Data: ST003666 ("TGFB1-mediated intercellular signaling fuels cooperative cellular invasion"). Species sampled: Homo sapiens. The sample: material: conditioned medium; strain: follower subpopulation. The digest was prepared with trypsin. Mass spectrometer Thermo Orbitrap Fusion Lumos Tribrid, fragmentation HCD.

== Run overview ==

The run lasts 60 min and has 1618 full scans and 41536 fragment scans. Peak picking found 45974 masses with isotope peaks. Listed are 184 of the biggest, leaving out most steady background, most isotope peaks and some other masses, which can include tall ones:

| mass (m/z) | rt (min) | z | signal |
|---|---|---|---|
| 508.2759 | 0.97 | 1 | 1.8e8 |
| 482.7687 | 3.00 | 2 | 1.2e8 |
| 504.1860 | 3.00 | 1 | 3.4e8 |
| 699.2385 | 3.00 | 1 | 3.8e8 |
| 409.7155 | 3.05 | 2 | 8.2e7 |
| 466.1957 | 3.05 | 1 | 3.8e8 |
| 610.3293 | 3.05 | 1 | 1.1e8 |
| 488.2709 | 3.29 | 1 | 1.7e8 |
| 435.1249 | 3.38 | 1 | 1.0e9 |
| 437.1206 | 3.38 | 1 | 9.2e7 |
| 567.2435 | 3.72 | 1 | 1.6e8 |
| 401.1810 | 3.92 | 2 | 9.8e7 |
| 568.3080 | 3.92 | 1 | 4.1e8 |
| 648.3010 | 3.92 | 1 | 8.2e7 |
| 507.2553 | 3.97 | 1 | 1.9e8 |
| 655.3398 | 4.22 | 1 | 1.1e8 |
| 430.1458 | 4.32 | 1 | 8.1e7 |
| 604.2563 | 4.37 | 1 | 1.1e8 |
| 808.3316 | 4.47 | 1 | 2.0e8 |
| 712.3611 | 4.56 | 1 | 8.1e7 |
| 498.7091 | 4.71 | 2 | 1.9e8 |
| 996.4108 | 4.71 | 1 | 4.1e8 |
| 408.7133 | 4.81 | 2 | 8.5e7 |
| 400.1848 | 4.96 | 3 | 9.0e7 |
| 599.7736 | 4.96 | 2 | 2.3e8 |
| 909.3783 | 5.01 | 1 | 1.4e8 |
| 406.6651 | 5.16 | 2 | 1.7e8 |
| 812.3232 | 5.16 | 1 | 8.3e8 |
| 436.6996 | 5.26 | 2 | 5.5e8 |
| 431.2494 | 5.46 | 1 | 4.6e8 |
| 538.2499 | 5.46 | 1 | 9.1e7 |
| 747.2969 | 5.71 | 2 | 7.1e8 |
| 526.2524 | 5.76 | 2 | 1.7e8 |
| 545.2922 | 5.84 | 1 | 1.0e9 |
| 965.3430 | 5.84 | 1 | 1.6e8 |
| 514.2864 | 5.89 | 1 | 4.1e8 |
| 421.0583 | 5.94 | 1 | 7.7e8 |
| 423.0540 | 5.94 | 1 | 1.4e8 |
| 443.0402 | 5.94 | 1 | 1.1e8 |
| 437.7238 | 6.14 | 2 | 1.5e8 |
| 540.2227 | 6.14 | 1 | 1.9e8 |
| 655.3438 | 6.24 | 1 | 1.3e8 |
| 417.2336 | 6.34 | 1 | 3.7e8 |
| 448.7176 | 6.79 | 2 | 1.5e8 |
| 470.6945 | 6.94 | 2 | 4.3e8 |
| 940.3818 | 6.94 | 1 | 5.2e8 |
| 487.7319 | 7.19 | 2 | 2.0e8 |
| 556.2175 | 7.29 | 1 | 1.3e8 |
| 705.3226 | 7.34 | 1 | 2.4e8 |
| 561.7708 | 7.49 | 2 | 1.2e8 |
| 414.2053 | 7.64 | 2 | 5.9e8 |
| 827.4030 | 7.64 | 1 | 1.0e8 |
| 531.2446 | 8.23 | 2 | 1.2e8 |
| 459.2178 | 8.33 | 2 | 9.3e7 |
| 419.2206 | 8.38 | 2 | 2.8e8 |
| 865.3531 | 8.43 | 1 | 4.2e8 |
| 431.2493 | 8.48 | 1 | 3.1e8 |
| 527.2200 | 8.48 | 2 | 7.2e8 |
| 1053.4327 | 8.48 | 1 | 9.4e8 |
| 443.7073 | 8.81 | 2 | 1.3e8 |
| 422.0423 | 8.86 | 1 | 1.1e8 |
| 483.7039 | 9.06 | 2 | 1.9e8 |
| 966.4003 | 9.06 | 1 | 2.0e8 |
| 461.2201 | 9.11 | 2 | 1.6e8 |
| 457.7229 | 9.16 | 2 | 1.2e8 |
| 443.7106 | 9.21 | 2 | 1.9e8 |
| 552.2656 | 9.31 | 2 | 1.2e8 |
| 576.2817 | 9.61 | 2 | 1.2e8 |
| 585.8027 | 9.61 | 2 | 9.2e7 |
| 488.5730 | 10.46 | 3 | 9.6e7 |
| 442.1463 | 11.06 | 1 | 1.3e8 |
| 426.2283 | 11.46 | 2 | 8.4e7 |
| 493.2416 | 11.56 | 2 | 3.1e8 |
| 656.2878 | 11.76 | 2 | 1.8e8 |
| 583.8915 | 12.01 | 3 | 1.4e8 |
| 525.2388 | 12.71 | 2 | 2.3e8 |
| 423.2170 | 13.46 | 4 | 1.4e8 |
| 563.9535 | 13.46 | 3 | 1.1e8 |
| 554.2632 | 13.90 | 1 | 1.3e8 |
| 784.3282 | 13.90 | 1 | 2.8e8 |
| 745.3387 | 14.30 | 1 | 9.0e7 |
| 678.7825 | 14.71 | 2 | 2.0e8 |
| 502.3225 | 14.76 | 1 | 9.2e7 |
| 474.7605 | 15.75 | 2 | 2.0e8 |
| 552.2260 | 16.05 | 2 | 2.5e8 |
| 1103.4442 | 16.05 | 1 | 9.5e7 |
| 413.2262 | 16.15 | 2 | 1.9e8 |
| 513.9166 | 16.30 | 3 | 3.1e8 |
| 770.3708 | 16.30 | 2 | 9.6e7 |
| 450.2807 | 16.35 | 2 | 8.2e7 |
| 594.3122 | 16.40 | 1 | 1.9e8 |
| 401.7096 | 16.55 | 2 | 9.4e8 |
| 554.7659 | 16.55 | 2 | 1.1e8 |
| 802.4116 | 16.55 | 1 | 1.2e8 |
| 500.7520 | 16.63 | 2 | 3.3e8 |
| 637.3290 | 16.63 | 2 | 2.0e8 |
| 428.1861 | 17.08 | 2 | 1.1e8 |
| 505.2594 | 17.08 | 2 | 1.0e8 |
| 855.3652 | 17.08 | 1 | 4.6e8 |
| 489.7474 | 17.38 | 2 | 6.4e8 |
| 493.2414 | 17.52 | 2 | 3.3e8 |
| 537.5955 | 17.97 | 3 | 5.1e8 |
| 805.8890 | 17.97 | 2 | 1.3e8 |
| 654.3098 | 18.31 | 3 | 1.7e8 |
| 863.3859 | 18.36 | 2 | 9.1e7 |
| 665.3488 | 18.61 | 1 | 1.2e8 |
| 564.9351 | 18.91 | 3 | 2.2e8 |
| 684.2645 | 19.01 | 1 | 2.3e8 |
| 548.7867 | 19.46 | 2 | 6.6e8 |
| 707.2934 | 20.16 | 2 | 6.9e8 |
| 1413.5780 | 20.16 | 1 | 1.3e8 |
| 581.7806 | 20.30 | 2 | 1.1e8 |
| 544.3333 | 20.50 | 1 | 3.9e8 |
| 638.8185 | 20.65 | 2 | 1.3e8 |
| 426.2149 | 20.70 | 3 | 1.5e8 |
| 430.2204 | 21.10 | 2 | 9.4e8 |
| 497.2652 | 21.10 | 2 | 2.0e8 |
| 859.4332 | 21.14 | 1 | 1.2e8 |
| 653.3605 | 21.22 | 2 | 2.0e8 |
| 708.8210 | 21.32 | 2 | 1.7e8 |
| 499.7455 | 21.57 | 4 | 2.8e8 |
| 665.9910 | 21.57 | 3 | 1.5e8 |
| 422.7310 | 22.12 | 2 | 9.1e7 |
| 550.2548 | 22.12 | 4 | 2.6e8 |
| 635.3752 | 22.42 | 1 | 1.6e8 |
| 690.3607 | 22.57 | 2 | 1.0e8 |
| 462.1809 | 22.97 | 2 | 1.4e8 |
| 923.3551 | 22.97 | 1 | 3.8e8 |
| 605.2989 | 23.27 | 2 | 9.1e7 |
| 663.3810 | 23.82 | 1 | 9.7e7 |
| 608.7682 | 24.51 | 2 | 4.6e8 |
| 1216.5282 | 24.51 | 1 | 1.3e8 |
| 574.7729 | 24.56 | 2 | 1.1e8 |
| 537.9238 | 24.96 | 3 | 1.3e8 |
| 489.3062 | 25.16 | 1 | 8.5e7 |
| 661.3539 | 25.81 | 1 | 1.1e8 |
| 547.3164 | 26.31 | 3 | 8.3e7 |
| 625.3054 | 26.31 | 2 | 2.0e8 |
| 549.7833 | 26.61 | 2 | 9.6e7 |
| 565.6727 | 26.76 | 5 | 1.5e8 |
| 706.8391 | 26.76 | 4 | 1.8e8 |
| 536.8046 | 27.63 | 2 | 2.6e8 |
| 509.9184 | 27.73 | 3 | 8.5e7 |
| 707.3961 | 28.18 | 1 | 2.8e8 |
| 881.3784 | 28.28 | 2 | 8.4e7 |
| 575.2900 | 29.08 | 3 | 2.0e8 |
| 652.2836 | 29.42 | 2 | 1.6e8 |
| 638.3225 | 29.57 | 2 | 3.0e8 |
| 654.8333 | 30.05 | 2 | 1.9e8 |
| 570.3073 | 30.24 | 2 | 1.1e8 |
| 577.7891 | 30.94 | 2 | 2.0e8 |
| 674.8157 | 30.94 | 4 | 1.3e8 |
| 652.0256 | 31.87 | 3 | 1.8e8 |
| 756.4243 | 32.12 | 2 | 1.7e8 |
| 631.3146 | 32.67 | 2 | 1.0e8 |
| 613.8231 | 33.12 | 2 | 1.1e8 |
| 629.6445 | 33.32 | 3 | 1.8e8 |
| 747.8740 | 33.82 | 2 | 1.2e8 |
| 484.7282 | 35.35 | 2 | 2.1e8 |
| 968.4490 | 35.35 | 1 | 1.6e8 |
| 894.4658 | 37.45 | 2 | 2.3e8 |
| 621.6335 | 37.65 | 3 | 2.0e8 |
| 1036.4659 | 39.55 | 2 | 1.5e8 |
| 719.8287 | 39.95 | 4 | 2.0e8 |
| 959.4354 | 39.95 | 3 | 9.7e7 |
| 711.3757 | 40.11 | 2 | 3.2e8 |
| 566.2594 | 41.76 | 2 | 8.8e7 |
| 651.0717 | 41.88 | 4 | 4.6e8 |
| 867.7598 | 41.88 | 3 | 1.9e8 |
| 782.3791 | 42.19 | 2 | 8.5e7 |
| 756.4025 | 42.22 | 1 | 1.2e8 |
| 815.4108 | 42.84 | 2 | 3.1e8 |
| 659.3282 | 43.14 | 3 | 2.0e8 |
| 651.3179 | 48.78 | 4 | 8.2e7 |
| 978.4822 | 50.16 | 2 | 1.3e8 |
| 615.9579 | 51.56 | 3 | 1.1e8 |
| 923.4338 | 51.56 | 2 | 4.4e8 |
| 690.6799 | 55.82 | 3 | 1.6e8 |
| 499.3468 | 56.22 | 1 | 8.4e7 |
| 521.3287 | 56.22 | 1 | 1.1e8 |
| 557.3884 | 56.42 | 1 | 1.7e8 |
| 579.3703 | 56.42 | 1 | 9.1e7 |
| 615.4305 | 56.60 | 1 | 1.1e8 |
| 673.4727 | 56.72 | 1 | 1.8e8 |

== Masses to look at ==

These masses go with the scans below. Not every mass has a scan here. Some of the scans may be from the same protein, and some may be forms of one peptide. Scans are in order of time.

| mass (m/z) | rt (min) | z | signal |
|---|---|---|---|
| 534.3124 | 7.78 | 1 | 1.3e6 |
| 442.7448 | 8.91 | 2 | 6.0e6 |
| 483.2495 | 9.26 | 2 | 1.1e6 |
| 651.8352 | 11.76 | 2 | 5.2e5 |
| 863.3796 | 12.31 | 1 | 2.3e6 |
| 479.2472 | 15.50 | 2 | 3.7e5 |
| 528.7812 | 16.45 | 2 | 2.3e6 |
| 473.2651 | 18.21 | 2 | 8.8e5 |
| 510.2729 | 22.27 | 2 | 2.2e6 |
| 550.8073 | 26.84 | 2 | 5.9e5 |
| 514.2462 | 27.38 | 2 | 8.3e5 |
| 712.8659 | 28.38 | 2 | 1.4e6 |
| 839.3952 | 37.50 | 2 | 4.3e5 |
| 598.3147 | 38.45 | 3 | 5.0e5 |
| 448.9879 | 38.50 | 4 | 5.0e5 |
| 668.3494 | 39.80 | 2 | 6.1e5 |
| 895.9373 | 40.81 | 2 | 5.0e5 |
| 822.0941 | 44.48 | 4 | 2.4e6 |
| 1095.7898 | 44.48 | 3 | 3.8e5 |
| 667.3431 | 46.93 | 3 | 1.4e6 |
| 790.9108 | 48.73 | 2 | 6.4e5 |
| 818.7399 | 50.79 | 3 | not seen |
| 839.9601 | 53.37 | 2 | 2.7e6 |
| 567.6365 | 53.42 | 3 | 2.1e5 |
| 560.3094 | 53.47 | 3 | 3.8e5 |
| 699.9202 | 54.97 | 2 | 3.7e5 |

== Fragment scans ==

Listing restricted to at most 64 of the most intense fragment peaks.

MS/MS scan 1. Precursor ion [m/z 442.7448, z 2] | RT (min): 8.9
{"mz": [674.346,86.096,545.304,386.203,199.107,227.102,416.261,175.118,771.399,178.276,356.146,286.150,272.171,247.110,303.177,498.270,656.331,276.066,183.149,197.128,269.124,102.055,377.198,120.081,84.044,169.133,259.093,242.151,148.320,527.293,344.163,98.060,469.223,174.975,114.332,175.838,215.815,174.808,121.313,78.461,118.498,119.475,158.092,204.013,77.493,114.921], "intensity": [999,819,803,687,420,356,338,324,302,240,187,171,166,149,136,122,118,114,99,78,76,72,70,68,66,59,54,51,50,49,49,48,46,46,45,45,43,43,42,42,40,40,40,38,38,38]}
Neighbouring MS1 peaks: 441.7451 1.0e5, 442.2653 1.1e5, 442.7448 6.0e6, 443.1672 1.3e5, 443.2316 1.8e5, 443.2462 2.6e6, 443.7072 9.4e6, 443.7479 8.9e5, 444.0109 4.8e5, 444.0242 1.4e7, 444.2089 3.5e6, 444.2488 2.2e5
Peak labels: 175.118 = y1, 303.177 = y2, 416.261 = y3, 545.304 = y4, 674.346 = y5, 771.399 = y6, 386.203 = y6²⁺, 158.092 = y1-NH3, 286.150 = y2-NH3, 527.293 = y4-H2O, 656.331 = y5-H2O, 377.198 = y6-H2O²⁺, 183.149 = a2, 199.107 = int PE-CO, 227.102 = int PE, 242.151 = int IQ, 259.093 = int EE, 356.146 = int PEE, 84.044 = E-H2O immonium, 86.096 = L/I immonium, 102.055 = E immonium
Putative peptide: LPEEIQR [99%]

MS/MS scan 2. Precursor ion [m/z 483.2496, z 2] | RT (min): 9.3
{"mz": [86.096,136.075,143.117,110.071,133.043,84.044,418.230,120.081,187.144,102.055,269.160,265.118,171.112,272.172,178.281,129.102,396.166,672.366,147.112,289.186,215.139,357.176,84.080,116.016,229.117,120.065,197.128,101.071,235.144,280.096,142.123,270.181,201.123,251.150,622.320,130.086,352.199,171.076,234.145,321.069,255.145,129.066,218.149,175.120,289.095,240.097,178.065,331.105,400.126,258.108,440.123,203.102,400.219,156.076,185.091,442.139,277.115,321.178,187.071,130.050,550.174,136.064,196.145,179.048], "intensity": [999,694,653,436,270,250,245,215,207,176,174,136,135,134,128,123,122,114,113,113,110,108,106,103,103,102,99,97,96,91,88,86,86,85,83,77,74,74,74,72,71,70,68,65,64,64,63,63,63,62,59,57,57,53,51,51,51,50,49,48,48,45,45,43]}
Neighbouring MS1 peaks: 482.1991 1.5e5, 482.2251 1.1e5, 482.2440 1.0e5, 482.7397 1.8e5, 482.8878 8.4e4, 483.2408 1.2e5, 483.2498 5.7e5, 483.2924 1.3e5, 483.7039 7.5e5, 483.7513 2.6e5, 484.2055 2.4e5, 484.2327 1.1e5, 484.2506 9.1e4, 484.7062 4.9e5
Peak labels: 147.112 = y1, 218.149 = y2, 289.186 = y3, 418.230 = y4, 622.320 = y6, 215.139 = b2, 129.102 = y1-H2O, 130.086 = y1-NH3, 201.123 = y2-NH3, 400.219 = y4-H2O, 197.128 = b2-H2O, 187.144 = a2, 84.044 = E-H2O immonium, 84.080 = K-NH3 immonium, 86.096 = L/I immonium, 102.055 = E immonium, 120.081 = F immonium
Putative peptide: ITEGFEAAK [99%]

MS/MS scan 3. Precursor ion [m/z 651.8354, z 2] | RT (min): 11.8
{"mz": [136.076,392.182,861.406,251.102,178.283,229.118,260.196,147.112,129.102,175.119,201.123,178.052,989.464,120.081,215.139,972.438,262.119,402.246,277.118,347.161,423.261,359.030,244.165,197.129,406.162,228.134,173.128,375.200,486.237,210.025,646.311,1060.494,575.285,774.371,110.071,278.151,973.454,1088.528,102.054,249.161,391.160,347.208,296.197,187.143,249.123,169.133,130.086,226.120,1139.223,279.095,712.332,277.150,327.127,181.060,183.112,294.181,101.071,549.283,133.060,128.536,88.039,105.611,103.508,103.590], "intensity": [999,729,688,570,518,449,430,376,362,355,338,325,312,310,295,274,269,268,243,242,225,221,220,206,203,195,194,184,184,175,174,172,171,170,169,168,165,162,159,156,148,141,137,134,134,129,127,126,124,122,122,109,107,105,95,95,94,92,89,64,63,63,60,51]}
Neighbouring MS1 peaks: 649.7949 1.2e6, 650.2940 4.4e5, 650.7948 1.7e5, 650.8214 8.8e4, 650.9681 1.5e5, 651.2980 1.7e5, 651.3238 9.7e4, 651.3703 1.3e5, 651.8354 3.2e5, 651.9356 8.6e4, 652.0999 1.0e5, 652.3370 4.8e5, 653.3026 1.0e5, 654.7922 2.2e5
Peak labels: 175.119 = y1, 402.246 = y3, 646.311 = y5, 774.371 = y6, 861.406 = y7, 989.464 = y8, 1088.528 = y9, 215.139 = b2, 972.438 = y8-NH3, 197.129 = b2-H2O, 296.197 = b3-H2O, 187.143 = a2, 88.039 = D immonium, 101.071 = Q immonium, 102.054 = E immonium
Putative peptide: LTVQSQEDNLR [99%]

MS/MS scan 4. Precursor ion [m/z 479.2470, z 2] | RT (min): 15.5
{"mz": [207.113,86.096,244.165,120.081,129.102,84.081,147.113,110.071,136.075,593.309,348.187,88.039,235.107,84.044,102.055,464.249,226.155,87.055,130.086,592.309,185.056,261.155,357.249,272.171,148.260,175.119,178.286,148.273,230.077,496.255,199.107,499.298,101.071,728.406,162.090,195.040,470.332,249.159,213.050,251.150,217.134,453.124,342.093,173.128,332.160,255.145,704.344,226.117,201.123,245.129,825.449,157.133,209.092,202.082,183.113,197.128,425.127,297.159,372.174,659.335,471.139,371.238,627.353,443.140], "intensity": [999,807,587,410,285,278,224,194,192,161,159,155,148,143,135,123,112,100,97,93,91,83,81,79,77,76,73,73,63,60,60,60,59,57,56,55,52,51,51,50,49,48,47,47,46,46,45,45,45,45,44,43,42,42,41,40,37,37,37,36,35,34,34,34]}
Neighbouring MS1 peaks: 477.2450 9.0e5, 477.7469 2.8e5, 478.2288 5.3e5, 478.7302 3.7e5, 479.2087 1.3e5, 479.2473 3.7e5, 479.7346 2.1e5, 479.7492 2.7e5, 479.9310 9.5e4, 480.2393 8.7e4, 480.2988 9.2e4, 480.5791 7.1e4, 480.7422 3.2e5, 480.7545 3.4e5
Peak labels: 147.113 = y1, 244.165 = y2, 357.249 = y3, 470.332 = y4, 230.077 = b2, 129.102 = y1-H2O, 130.086 = y1-NH3, 226.155 = y2-H2O, 213.050 = b2-NH3, 342.093 = b3-NH3, 471.139 = b4-NH3, 88.039 = a1, 202.082 = a2, 372.174 = int EEL, 84.044 = E-H2O immonium, 84.081 = K-NH3 immonium, 86.096 = L/I immonium, 87.055 = N immonium, 102.055 = E immonium
Putative peptide: DNEELLPK [99%]

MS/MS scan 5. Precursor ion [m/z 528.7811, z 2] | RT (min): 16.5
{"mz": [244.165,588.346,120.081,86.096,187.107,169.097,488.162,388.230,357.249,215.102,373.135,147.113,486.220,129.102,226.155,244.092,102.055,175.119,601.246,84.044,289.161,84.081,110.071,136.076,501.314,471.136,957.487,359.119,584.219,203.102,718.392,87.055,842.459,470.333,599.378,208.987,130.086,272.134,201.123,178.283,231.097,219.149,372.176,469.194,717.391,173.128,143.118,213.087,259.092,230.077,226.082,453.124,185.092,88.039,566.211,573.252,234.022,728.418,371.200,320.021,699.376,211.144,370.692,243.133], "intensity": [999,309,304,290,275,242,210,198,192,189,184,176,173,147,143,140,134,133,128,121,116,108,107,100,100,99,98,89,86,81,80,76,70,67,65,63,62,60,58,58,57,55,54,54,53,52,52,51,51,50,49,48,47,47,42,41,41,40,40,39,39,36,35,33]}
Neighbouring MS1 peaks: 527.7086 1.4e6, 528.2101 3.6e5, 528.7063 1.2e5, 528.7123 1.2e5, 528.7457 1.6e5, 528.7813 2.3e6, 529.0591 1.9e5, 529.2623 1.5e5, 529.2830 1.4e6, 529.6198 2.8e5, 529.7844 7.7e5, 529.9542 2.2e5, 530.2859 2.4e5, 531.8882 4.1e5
Compared with scan 4, the neutral mass is about 99.07 Da heavier. Shared peaks include that scan's y1, y2, y3 and y4.
Peak labels: 147.113 = y1, 244.165 = y2, 357.249 = y3, 470.333 = y4, 599.378 = y5, 728.418 = y6, 842.459 = y7, 957.487 = y8, 215.102 = b2, 129.102 = y1-H2O, 130.086 = y1-NH3, 226.155 = y2-H2O, 187.107 = a2, 359.119 = int DNE, 372.176 = int EEL, 373.135 = int NEE, 486.220 = int NEEL, 488.162 = int DNEE, 84.044 = E-H2O immonium, 84.081 = K-NH3 immonium, 86.096 = L/I immonium, 87.055 = N immonium, 88.039 = D immonium, 102.055 = E immonium
Putative peptide: VDNEELLPK [99%]

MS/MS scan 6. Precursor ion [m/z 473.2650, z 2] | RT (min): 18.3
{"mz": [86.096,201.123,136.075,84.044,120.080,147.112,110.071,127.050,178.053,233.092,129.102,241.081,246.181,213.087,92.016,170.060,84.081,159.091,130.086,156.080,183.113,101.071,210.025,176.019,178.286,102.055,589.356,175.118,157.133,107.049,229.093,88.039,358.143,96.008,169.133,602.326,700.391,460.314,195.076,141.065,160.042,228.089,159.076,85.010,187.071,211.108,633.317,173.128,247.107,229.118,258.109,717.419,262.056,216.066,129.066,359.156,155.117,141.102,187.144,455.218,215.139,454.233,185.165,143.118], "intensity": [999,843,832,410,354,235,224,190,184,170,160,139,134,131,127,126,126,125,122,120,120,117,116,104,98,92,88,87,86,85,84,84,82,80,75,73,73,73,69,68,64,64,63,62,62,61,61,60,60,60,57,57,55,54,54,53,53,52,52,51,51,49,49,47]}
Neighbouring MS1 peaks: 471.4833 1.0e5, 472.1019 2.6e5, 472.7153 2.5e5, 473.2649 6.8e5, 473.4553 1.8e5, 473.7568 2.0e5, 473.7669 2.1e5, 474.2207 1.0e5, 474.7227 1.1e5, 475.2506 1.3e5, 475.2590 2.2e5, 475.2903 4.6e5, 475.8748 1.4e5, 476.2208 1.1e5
Peak labels: 147.112 = y1, 246.181 = y2, 460.314 = y4, 589.356 = y5, 717.419 = y6, 229.118 = b2, 129.102 = y1-H2O, 130.086 = y1-NH3, 700.391 = y6-NH3, 211.108 = b2-H2O, 88.039 = a1, 201.123 = a2, 359.156 = int QET, 84.044 = E-H2O immonium, 84.081 = K-NH3 immonium, 86.096 = L/I immonium, 101.071 = Q immonium, 102.055 = E immonium
Putative peptide: DLQETLVK [85%]

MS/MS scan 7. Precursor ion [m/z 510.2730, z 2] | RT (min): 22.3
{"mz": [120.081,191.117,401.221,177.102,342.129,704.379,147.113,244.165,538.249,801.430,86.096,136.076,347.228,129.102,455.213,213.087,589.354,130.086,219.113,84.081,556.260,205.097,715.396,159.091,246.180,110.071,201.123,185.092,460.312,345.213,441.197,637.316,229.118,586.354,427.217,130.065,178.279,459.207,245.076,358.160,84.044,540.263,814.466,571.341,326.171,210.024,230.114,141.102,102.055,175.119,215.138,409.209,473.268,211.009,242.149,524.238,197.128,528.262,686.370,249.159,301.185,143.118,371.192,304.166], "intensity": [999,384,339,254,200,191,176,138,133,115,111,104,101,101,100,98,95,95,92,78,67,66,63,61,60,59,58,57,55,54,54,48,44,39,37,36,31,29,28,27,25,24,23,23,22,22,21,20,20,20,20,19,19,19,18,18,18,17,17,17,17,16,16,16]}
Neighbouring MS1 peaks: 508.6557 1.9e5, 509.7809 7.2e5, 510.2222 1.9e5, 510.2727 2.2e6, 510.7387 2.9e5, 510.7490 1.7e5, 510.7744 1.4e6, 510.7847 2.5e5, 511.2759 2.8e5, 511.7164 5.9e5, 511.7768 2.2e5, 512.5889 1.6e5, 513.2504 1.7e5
Peak labels: 147.113 = y1, 246.180 = y2, 347.228 = y3, 460.312 = y4, 589.354 = y5, 704.379 = y6, 801.430 = y7, 401.221 = y7²⁺, 219.113 = b2, 129.102 = y1-H2O, 130.086 = y1-NH3, 571.341 = y5-H2O, 686.370 = y6-H2O, 191.117 = a2, 185.092 = int PD-CO, 197.128 = int LT-H2O, 201.123 = int TV, 213.087 = int PD, 215.138 = int LT, 245.076 = int DE, 342.129 = int PDE, 358.160 = int DEL, 455.213 = int PDEL, 459.207 = int DELT, 556.260 = int PDELT, 84.044 = E-H2O immonium, 84.081 = K-NH3 immonium, 86.096 = L/I immonium, 102.055 = E immonium, 120.081 = F immonium
Putative peptide: FAPDELTVK [99%]

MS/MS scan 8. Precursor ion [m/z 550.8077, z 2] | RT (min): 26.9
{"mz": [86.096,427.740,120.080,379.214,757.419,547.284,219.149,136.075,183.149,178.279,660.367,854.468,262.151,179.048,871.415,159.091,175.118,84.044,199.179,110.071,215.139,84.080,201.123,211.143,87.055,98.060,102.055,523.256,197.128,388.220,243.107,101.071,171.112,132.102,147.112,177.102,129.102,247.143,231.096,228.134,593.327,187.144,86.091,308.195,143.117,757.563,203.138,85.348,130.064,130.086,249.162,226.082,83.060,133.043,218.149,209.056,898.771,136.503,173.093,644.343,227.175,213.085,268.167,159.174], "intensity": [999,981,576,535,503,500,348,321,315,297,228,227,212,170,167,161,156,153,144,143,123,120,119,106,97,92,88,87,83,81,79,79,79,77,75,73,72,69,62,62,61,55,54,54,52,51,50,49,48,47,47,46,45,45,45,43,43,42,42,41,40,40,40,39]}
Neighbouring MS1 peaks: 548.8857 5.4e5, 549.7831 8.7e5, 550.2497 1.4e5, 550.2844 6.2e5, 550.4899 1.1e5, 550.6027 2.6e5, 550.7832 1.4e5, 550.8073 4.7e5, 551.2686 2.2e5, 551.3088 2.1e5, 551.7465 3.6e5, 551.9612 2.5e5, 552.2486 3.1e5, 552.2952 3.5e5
Peak labels: 175.118 = y1, 262.151 = y2, 547.284 = y5, 660.367 = y6, 757.419 = y7, 379.214 = y7²⁺, 854.468 = y8, 427.740 = y8²⁺, 247.143 = b2, 219.149 = a2, 143.117 = int IG-CO, 171.112 = int IG, 183.149 = int PI-CO, 197.128 = int VP, 211.143 = int PI, 268.167 = int PIG, 308.195 = int PPI, 593.327 = int PPIGVE, 84.044 = E-H2O immonium, 86.096 = L/I immonium, 102.055 = E immonium, 120.080 = F immonium
Putative peptide: FVPPIGVESR [99%]

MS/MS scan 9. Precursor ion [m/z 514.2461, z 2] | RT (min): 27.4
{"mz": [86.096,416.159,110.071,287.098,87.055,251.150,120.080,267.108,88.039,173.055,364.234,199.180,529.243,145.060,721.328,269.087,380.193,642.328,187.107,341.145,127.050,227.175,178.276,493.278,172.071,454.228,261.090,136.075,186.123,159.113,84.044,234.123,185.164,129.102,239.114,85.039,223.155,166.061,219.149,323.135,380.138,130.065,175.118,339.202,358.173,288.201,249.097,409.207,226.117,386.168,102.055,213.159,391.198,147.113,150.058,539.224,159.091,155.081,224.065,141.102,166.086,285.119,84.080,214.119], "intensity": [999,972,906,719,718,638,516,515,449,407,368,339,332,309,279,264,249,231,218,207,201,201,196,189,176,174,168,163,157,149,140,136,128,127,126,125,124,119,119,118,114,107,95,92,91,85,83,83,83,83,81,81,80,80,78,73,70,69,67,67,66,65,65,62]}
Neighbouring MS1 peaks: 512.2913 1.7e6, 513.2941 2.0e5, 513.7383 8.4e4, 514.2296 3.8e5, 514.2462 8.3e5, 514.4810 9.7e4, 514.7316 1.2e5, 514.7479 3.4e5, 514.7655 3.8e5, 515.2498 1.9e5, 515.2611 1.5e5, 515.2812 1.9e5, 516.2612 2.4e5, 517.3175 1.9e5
Peak labels: 150.058 = y1, 416.159 = y3, 529.243 = y4, 642.328 = y5, 173.055 = b2, 287.098 = b3, 386.168 = b4, 261.090 = y2-H2O, 269.087 = b3-H2O, 88.039 = a1, 145.060 = a2, 358.173 = a4, 172.071 = int GN, 185.164 = int VL-CO, 186.123 = int NV-CO, 199.180 = int LL-CO, 213.159 = int VL, 214.119 = int NV, 223.155 = int LH-CO, 227.175 = int LL, 239.114 = int HE-CO, 249.097 = int HE-H2O, 251.150 = int LH, 267.108 = int HE, 364.234 = int LLH, 380.193 = int LHE, 493.278 = int LLHE, 84.044 = E-H2O immonium, 86.096 = L/I immonium, 87.055 = N immonium, 102.055 = E immonium, 110.071 = H immonium
Putative peptide: DGNVLLHEM [99%]

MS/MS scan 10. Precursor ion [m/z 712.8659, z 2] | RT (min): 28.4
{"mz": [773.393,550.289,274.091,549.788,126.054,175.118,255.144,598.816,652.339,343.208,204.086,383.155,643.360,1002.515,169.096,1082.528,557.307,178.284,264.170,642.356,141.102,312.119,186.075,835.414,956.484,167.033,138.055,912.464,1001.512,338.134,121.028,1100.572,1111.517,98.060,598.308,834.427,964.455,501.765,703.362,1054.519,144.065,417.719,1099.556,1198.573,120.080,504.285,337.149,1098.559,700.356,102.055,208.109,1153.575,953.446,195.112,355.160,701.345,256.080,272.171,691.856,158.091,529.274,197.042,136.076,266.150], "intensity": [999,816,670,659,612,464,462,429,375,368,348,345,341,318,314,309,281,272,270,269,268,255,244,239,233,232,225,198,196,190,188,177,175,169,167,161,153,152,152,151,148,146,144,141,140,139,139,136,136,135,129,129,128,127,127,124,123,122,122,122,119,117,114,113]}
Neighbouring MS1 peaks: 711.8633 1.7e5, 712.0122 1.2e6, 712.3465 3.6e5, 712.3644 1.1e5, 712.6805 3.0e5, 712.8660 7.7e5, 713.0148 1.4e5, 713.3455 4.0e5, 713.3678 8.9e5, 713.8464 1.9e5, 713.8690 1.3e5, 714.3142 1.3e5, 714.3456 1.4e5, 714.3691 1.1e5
Peak labels: 175.118 = y1, 272.171 = y2, 343.208 = y3, 529.274 = y5, 773.393 = y7, 557.307 = y10²⁺, 312.119 = b3, 383.155 = b4, 652.339 = b6, 1082.528 = b10, 158.091 = y1-NH3, 255.144 = y2-NH3, 912.464 = y8-NH3, 355.160 = a4, 102.055 = E immonium, 120.080 = F immonium
Putative peptide: [-17.0265]-QAEALRPFGEAPR [99%]

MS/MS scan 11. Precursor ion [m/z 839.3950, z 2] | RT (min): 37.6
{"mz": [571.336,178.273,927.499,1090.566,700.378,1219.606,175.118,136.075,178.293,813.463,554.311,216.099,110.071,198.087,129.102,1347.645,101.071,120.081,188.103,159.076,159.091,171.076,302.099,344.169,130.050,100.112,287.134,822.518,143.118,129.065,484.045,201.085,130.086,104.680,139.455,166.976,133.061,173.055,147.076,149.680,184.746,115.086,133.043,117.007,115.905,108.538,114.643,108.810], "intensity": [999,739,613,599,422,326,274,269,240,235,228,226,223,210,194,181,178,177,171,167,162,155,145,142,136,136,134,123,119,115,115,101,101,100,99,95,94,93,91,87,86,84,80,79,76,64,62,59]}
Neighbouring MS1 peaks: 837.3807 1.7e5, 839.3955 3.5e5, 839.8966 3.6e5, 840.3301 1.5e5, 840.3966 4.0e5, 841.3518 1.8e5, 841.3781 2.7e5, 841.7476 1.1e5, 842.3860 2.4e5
Peak labels: 175.118 = y1, 571.336 = y4, 700.378 = y5, 813.463 = y6, 927.499 = y7, 1090.566 = y8, 1219.606 = y9, 1347.645 = y11, 216.099 = b2, 344.169 = y2-NH3, 554.311 = y4-NH3, 198.087 = b2-H2O, 188.103 = a2, 101.071 = int GA-CO, 129.065 = int GA, 173.055 = int DG, 201.085 = int AE, 136.075 = Y immonium, 159.091 = W immonium
Putative peptide: NTDGAEYNIEPLWR [99%]

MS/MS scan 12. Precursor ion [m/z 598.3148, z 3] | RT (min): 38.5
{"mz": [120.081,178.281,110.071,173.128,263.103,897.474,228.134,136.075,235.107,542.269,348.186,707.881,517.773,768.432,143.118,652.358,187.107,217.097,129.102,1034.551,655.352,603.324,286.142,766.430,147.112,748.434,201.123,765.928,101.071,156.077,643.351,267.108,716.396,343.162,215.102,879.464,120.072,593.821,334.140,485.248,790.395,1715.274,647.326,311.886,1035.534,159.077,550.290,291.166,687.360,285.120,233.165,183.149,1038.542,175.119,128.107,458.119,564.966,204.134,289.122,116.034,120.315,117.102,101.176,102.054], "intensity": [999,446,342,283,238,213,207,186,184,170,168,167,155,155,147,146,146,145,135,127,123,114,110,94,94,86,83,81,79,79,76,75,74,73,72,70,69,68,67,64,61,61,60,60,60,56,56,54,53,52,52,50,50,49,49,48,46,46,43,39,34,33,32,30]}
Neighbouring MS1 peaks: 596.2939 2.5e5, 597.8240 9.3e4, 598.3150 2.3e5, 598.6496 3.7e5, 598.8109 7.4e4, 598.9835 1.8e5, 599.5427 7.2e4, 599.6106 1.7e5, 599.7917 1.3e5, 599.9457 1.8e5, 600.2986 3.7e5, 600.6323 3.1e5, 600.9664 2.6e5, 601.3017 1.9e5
Peak labels: 147.112 = y1, 204.134 = y2, 291.166 = y3, 348.186 = y4, 485.248 = y5, 542.269 = y6, 655.352 = y7, 768.432 = y8, 897.474 = y9, 1034.551 = y10, 517.773 = y10²⁺, 652.358 = y13²⁺, 716.396 = y14²⁺, 765.928 = y15²⁺, 263.103 = b2, 129.102 = y1-H2O, 187.107 = y2-NH3, 879.464 = y9-H2O, 593.821 = y12-H2O²⁺, 643.351 = y13-H2O²⁺, 707.881 = y14-NH3²⁺, 235.107 = a2, 215.102 = int DV, 228.134 = int VQ, 267.108 = int HE, 343.162 = int DVQ, 101.071 = Q immonium, 102.054 = E immonium, 110.071 = H immonium, 120.081 = F immonium, 766.430 = y15²⁺ isotope
Putative peptide: FDVQVGLHELLGHGSGK [99%]

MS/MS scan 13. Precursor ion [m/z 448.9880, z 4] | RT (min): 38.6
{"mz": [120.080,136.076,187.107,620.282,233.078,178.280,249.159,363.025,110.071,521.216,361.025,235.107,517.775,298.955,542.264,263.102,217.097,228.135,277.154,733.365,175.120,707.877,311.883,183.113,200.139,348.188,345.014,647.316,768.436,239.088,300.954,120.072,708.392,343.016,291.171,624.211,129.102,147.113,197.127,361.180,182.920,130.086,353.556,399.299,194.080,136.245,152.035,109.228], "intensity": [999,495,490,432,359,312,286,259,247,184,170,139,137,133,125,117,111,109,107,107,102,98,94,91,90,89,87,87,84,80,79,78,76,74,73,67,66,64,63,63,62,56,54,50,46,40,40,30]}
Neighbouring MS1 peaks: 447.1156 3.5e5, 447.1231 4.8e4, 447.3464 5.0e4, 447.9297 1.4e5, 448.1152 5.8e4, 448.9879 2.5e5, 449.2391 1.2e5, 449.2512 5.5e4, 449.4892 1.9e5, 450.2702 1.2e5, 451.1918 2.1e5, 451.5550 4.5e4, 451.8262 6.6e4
The same neutral mass as scan 12, at another charge and at about the same time. The peaks in common include that scan's b2, y1, y3, y4, y6, y8 and y10²⁺.
Peak labels: 147.113 = y1, 291.171 = y3, 348.188 = y4, 542.264 = y6, 768.436 = y8, 517.775 = y10²⁺, 263.102 = b2, 129.102 = y1-H2O, 130.086 = y1-NH3, 187.107 = y2-NH3, 707.877 = y14-NH3²⁺, 235.107 = a2, 110.071 = H immonium, 120.080 = F immonium
Putative peptide: FDVQVGLHELLGHGSGK [90%]

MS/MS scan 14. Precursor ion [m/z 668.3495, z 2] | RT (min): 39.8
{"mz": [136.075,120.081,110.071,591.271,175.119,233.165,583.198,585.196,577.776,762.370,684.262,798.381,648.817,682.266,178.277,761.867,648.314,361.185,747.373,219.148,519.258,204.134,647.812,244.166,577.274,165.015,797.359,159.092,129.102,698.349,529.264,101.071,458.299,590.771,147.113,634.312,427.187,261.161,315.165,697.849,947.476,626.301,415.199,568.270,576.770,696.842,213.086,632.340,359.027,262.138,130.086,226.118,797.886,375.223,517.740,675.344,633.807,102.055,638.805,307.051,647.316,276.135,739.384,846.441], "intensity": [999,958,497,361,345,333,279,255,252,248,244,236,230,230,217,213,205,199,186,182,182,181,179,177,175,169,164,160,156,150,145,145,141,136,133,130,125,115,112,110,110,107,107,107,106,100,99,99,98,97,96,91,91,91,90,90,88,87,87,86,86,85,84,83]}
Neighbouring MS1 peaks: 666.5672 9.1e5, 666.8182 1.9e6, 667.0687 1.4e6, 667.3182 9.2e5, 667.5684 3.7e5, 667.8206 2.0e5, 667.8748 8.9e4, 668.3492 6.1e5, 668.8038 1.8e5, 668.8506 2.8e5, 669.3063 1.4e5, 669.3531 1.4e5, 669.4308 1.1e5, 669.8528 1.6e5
Peak labels: 147.113 = y1, 204.134 = y2, 519.258 = y4, 632.340 = y5, 747.373 = y6, 846.441 = y7, 947.476 = y8, 261.161 = b2, 129.102 = y1-H2O, 130.086 = y1-NH3, 315.165 = y3-H2O, 529.264 = y9-H2O²⁺, 233.165 = a2, 415.199 = int DLW, 101.071 = Q immonium, 102.055 = E immonium, 120.081 = F immonium, 159.092 = W immonium
Putative peptide: IFQTVDLWEGK [99%]

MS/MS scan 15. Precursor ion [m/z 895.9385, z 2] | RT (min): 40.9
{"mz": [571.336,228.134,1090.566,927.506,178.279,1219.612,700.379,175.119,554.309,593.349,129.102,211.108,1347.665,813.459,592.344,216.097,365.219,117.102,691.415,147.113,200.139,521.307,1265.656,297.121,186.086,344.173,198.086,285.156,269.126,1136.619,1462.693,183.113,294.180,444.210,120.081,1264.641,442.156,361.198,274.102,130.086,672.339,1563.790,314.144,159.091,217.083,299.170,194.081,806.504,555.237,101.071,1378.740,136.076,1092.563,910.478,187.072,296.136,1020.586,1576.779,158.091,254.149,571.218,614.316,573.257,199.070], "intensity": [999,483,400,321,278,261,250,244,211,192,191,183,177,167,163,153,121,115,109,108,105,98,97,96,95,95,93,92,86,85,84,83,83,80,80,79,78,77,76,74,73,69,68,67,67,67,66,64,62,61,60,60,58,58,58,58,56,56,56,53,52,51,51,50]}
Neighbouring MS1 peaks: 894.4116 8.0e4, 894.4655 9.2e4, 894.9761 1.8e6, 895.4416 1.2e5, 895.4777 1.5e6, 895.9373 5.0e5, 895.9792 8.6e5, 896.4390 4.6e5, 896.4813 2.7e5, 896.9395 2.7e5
Compared with scan 11, the neutral mass is about 113.09 Da heavier. Recurring here: scan 11's y1, y4, y5, y6, y7, y8, y9 and y11.
Peak labels: 175.119 = y1, 361.198 = y2, 571.336 = y4, 700.379 = y5, 813.459 = y6, 927.506 = y7, 1090.566 = y8, 1219.612 = y9, 1347.665 = y11, 1462.693 = y12, 228.134 = b2, 444.210 = b4, 158.091 = y1-NH3, 344.173 = y2-NH3, 554.309 = y4-NH3, 910.478 = y7-NH3, 211.108 = b2-NH3, 555.237 = b6-NH3, 200.139 = a2, 198.086 = int NT-H2O, 199.070 = int TD-H2O, 216.097 = int NT, 217.083 = int TD, 274.102 = int TDG, 136.076 = Y immonium, 159.091 = W immonium
Putative peptide: INTDGAEYNIEPLWR [99%]
Probably mixed in: VQGGALEDSQLVAGVAFK [z=2] - 147.113 = y1, 285.156 = b3, 294.180 = y2, 365.219 = y3, 521.307 = y5, 592.344 = y6, 691.415 = y7

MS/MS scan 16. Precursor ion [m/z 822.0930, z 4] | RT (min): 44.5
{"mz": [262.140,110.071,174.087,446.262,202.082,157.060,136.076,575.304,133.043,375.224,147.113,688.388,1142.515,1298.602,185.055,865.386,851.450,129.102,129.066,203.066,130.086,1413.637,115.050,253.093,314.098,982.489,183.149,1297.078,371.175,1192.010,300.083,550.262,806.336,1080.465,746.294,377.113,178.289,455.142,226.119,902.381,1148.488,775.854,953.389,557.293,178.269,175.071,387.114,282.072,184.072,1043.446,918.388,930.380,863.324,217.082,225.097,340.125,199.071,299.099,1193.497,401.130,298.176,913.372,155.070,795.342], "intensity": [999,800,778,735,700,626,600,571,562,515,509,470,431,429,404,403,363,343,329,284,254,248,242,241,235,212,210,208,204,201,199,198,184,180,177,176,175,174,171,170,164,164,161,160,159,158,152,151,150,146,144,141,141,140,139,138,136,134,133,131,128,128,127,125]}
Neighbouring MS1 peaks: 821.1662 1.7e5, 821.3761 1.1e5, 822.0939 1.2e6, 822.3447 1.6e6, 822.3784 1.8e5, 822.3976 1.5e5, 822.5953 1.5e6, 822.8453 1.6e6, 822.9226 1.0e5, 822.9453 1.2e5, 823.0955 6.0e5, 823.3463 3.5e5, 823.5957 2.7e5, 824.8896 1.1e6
Peak labels: 147.113 = y1, 262.140 = y2, 375.224 = y3, 446.262 = y4, 575.304 = y5, 688.388 = y6, 851.450 = y7, 982.489 = y8, 1142.515 = y9, 1298.602 = y11, 1413.637 = y12, 775.854 = y13²⁺, 1148.488 = y19²⁺, 1192.010 = y20²⁺, 1297.078 = y22²⁺, 918.388 = y23³⁺, 202.082 = b2, 129.102 = y1-H2O, 130.086 = y1-NH3, 557.293 = y5-H2O, 184.072 = b2-H2O, 185.055 = b2-NH3, 299.099 = b3-H2O, 300.083 = b3-NH3, 387.114 = b4-NH3, 174.087 = a2, 175.071 = int SD-CO, 199.071 = int SE-H2O, 203.066 = int SD, 217.082 = int SE, 225.097 = int SH, 253.093 = int HD, 298.176 = int PLS, 340.125 = int SHD, 371.175 = int C[+57.0215]PL, 377.113 = int SEC[+57.0215], 455.142 = int C[+57.0215]MY, 550.262 = int PLSHD, 110.071 = H immonium, 133.043 = C(cam) immonium, 136.076 = Y immonium
Putative peptide: NSDSEC[+57.0215]PLSHDGYC[+57.0215]LHDGVC[+57.0215]MYIEALDK [99%]

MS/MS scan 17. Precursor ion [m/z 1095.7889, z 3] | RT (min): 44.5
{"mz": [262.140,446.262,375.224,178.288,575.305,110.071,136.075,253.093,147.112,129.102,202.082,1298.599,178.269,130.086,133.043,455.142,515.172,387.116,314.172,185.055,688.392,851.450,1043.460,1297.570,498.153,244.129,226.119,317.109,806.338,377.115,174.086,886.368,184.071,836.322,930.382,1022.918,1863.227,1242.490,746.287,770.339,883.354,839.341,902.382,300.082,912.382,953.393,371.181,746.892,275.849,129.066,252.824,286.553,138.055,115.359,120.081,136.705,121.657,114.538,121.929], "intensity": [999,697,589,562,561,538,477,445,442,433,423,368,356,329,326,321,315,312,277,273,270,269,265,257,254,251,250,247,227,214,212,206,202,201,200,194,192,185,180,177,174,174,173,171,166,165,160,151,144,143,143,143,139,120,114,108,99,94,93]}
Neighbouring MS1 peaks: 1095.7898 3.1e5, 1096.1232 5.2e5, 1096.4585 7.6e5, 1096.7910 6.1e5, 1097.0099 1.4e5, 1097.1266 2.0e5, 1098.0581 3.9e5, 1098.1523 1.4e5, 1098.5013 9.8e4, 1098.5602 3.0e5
The same neutral mass as scan 16, in a different charge state and at about the same time. Recurring here: that scan's b2, y1, y2, y3, y4, y5, y6 and y7.
Peak labels: 147.112 = y1, 262.140 = y2, 375.224 = y3, 446.262 = y4, 575.305 = y5, 688.392 = y6, 851.450 = y7, 202.082 = b2, 317.109 = b3, 129.102 = y1-H2O, 130.086 = y1-NH3, 244.129 = y2-H2O, 184.071 = b2-H2O, 185.055 = b2-NH3, 300.082 = b3-NH3, 387.116 = b4-NH3, 515.172 = b5-H2O, 174.086 = a2, 253.093 = int HD, 314.172 = int IEA, 377.115 = int SEC[+57.0215], 455.142 = int C[+57.0215]MY, 110.071 = H immonium, 133.043 = C(cam) immonium, 136.075 = Y immonium
Putative peptide: NSDSEC[+57.0215]PLSHDGYC[+57.0215]LHDGVC[+57.0215]MYIEALDK [90%]

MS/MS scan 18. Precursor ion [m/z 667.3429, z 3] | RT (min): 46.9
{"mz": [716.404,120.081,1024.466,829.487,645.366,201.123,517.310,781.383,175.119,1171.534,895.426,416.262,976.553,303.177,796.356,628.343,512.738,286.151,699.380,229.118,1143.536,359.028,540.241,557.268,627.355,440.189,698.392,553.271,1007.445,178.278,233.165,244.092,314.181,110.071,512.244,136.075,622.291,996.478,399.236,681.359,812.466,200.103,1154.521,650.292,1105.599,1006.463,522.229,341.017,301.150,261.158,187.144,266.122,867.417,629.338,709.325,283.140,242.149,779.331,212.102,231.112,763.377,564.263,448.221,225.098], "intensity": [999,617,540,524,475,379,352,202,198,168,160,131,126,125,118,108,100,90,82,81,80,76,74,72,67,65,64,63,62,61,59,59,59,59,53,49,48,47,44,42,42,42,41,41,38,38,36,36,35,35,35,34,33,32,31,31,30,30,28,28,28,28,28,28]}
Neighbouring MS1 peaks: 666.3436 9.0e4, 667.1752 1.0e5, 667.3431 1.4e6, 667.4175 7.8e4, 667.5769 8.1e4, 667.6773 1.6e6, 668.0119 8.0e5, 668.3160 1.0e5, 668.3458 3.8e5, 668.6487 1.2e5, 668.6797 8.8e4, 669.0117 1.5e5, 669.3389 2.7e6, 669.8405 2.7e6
Peak labels: 175.119 = y1, 303.177 = y2, 416.262 = y3, 517.310 = y4, 645.366 = y5, 716.404 = y6, 829.487 = y7, 976.553 = y8, 1105.599 = y9, 229.118 = b2, 540.241 = b5, 781.383 = b7, 895.426 = b8, 448.221 = b8²⁺, 1024.466 = b9, 512.738 = b9²⁺, 1171.534 = b10, 286.151 = y2-NH3, 399.236 = y3-NH3, 627.355 = y5-H2O, 628.343 = y5-NH3, 314.181 = y5-H2O²⁺, 698.392 = y6-H2O, 699.380 = y6-NH3, 812.466 = y7-NH3, 522.229 = b5-H2O, 650.292 = b6-H2O, 763.377 = b7-H2O, 1006.463 = b9-H2O, 1007.445 = b9-NH3, 201.123 = a2, 512.244 = a5, 996.478 = a9, 1143.536 = a10, 200.103 = int AQ, 225.098 = int SH, 233.165 = int FL-CO, 242.149 = int QL, 244.092 = int NE, 261.158 = int FL, 266.122 = int HQ, 283.140 = int AQT-H2O, 301.150 = int AQT, 440.189 = int SSHQ, 110.071 = H immonium, 120.081 = F immonium
Putative peptide: DLSSHQLNEFLAQTLQR [99%]

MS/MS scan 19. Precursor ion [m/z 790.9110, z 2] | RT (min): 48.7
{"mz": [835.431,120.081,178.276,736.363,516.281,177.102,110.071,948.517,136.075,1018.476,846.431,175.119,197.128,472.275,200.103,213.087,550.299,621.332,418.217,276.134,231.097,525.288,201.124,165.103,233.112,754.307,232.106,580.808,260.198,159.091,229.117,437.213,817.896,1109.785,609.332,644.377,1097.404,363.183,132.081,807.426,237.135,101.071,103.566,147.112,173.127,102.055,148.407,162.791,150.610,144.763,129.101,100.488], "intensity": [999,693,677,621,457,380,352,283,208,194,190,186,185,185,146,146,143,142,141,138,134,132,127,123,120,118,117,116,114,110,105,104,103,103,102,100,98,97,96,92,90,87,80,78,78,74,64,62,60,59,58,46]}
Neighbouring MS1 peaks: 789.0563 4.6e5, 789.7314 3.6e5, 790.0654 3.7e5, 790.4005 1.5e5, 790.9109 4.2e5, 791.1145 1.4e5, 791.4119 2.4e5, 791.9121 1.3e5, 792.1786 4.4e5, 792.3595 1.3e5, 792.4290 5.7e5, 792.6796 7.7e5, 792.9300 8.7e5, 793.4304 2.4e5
Peak labels: 233.112 = y2, 237.135 = b2, 437.213 = b4, 550.299 = b5, 621.332 = b6, 736.363 = b7, 835.431 = b8, 418.217 = b8²⁺, 948.517 = b9, 525.288 = b10²⁺, 516.281 = b10-H2O²⁺, 580.808 = b11-H2O²⁺, 102.055 = E immonium, 110.071 = H immonium
Putative peptide: VHAELADVLTEAVVD [99%]

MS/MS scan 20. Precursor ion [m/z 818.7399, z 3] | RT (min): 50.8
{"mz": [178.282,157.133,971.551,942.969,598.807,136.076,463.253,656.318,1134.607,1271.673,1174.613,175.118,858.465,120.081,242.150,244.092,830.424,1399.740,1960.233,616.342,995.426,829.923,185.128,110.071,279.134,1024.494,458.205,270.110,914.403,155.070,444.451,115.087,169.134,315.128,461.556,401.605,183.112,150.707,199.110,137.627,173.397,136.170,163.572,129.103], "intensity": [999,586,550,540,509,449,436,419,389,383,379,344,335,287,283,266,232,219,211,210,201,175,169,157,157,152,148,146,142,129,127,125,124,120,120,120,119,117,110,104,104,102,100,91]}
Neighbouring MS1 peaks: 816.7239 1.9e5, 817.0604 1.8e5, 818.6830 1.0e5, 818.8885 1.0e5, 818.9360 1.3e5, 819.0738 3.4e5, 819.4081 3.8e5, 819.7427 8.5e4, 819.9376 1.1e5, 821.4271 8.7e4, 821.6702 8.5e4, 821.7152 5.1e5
Peak labels: 175.118 = y1, 616.342 = y6, 858.465 = y8, 971.551 = y9, 1134.607 = y10, 1271.673 = y11, 1399.740 = y12, 829.923 = y15²⁺, 942.969 = y17²⁺, 185.128 = b2, 242.150 = b3, 157.133 = a2, 244.092 = int GAD, 315.128 = int GADA, 110.071 = H immonium, 136.076 = Y immonium, 830.424 = y15²⁺ isotope
Putative peptide: ALGADAAPEGMAQHYLELGAEIAR [90%]

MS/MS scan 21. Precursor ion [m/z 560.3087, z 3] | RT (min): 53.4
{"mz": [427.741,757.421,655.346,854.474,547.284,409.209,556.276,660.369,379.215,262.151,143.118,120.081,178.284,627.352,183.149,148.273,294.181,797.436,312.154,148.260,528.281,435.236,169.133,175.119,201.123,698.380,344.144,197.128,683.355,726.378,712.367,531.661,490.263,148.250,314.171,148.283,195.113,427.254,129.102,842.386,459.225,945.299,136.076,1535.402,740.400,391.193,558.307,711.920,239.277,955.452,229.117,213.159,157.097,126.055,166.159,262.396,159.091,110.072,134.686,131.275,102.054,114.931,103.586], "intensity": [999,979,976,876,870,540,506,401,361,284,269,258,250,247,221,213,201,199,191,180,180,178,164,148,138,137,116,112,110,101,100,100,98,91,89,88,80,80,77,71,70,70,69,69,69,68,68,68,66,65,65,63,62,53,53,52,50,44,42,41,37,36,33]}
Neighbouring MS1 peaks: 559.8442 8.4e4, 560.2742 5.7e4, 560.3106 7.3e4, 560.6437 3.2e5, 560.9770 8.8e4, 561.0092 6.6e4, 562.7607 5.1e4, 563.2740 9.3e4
Relative to scan 8, the neutral mass is about 578.30 Da heavier. The peaks in common include scan 8's y1, y2, y5, y6, y7, y7²⁺, y8 and y8²⁺.
Peak labels: 175.119 = y1, 262.151 = y2, 391.193 = y3, 490.263 = y4, 547.284 = y5, 660.369 = y6, 757.421 = y7, 379.215 = y7²⁺, 854.474 = y8, 427.741 = y8²⁺, 726.378 = b7, 740.400 = y7-NH3, 143.118 = a2, 129.102 = int GV-CO, 157.097 = int GV, 169.133 = int PV-CO, 195.113 = int PP, 197.128 = int PV, 201.123 = int VE-CO, 229.117 = int VE, 294.181 = int PPV, 312.154 = int PVD, 409.209 = int PPVD, 459.225 = int PVDF, 556.276 = int PPVDF, 655.346 = int PPVDFV, 102.054 = E immonium, 120.081 = F immonium
Putative peptide: GLPPVDFVPPIGVESR [99%]

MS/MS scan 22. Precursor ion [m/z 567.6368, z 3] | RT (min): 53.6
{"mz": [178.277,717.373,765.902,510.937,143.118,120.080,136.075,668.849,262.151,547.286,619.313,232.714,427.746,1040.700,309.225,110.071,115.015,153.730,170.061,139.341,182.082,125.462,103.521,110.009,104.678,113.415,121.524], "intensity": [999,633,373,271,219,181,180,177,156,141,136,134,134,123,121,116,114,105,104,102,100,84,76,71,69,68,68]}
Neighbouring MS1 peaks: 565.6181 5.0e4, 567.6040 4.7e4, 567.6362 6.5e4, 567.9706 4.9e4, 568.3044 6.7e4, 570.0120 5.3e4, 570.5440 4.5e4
Peak labels: 262.151 = y2, 547.286 = y5, 427.746 = y8²⁺, 619.313 = y11²⁺, 668.849 = y12²⁺, 717.373 = y13²⁺, 765.902 = y14²⁺, 510.937 = y14³⁺, 143.118 = a2, 120.080 = F immonium
Putative peptide: GLPPVDFVPPIGVESR and a sodium ion in place of a proton (+21.982 Da), position not fixed by the fragments [40%]

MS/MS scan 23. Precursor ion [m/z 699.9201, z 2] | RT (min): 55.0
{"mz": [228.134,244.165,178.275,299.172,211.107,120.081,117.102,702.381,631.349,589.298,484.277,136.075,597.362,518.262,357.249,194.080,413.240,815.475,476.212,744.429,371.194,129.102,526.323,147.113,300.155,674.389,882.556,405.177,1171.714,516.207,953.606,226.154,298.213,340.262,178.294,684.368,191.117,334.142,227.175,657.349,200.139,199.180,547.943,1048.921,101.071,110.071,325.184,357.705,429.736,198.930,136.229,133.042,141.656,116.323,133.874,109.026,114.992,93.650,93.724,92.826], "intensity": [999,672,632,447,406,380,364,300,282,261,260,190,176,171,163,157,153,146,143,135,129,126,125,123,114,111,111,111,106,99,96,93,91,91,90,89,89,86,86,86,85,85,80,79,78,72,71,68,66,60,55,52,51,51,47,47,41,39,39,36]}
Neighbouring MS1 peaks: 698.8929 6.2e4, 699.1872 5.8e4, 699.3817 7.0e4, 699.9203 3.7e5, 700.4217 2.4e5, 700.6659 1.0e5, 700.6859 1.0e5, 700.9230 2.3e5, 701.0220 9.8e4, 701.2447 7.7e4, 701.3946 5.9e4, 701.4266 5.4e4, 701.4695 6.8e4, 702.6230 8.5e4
Peak labels: 147.113 = y1, 244.165 = y2, 357.249 = y3, 882.556 = y8, 953.606 = y9, 1171.714 = y11, 228.134 = b2, 299.172 = b3, 129.102 = y1-H2O, 226.154 = y2-H2O, 211.107 = b2-NH3, 200.139 = a2, 298.213 = int ALL, 300.155 = int DAL, 334.142 = int FAD, 340.262 = int LLI, 371.194 = int ADAL, 405.177 = int AFAD, 413.240 = int DALL, 101.071 = Q immonium, 120.081 = F immonium
Putative peptide: VQAFADALLIIPK [99%]

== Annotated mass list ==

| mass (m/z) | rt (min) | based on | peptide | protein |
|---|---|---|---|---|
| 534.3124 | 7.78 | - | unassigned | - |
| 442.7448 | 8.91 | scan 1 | LPEEIQR | MAN1A1 |
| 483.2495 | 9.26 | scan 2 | ITEGFEAAK | CCT6A |
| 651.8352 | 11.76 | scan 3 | LTVQSQEDNLR | LTA4H |
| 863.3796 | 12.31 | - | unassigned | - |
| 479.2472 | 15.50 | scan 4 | DNEELLPK | ADAM17 |
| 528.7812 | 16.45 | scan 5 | VDNEELLPK | ADAM17 |
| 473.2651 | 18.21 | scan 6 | DLQETLVK | CCT6A |
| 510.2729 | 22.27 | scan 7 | FAPDELTVK | HSPB1 |
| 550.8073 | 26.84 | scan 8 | FVPPIGVESR | MAN1A1 |
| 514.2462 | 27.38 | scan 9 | DGNVLLHEM | CCT6A |
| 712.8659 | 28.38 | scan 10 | [-17.0265]-QAEALRPFGEAPR | GPC1 |
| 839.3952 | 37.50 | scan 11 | NTDGAEYNIEPLWR | ADAM17 |
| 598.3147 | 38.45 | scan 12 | FDVQVGLHELLGHGSGK | DPP3 |
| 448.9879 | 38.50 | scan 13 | FDVQVGLHELLGHGSGK | DPP3 |
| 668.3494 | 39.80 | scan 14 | IFQTVDLWEGK | TAGLN2 (or a close relative) |
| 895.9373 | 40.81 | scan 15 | INTDGAEYNIEPLWR | ADAM17 |
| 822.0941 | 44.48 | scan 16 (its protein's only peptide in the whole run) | NSDSEC[+57.0215]PLSHDGYC[+57.0215]LHDGVC[+57.0215]MYIEALDK | EGF (rests on one peptide) |
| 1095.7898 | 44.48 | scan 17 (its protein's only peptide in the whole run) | NSDSEC[+57.0215]PLSHDGYC[+57.0215]LHDGVC[+57.0215]MYIEALDK | EGF (rests on one peptide) |
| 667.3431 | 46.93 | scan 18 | DLSSHQLNEFLAQTLQR | LTA4H |
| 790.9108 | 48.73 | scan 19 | VHAELADVLTEAVVD | CCT6A |
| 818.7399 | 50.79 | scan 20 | ALGADAAPEGMAQHYLELGAEIAR | MAN1A1 |
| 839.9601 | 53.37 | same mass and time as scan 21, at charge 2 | GLPPVDFVPPIGVESR | MAN1A1 |
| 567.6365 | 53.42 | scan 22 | GLPPVDFVPPIGVESR plus a sodium ion in place of a proton (+21.982 Da), site not determined (only a guess) | MAN1A1, if the peptide is right |
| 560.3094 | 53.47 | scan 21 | GLPPVDFVPPIGVESR | MAN1A1 |
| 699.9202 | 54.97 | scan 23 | VQAFADALLIIPK | CCT6A (or a close relative) |

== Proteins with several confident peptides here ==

- Scans 1, 8, 20 and 21: 4 peptides of Mannosyl-oligosaccharide 1,2-alpha-mannosidase IA (MAN1A1, P33908). These scans cover residues 142-148, 170-185 and 483-506 of its 653 residues. Scan 22 may belong here too.
- Scans 2, 6, 9, 19 and 23: 5 peptides of T-complex protein 1 subunit zeta (CCT6A, P40227). These scans cover residues 59-67, 119-127, 160-174, 437-449 and 458-465 of its 531 residues. 1 of the peptides could also come from a close relative.
- Scans 3 and 18: 2 peptides of Leukotriene A-4 hydrolase (LTA4H, P09960). These scans cover residues 41-51 and 494-510 of its 611 residues.
- Scans 4, 5, 11 and 15: 4 peptides of Disintegrin and metalloproteinase domain-containing protein 17 (ADAM17, P78536). These scans cover residues 140-154 and 189-197 of its 824 residues.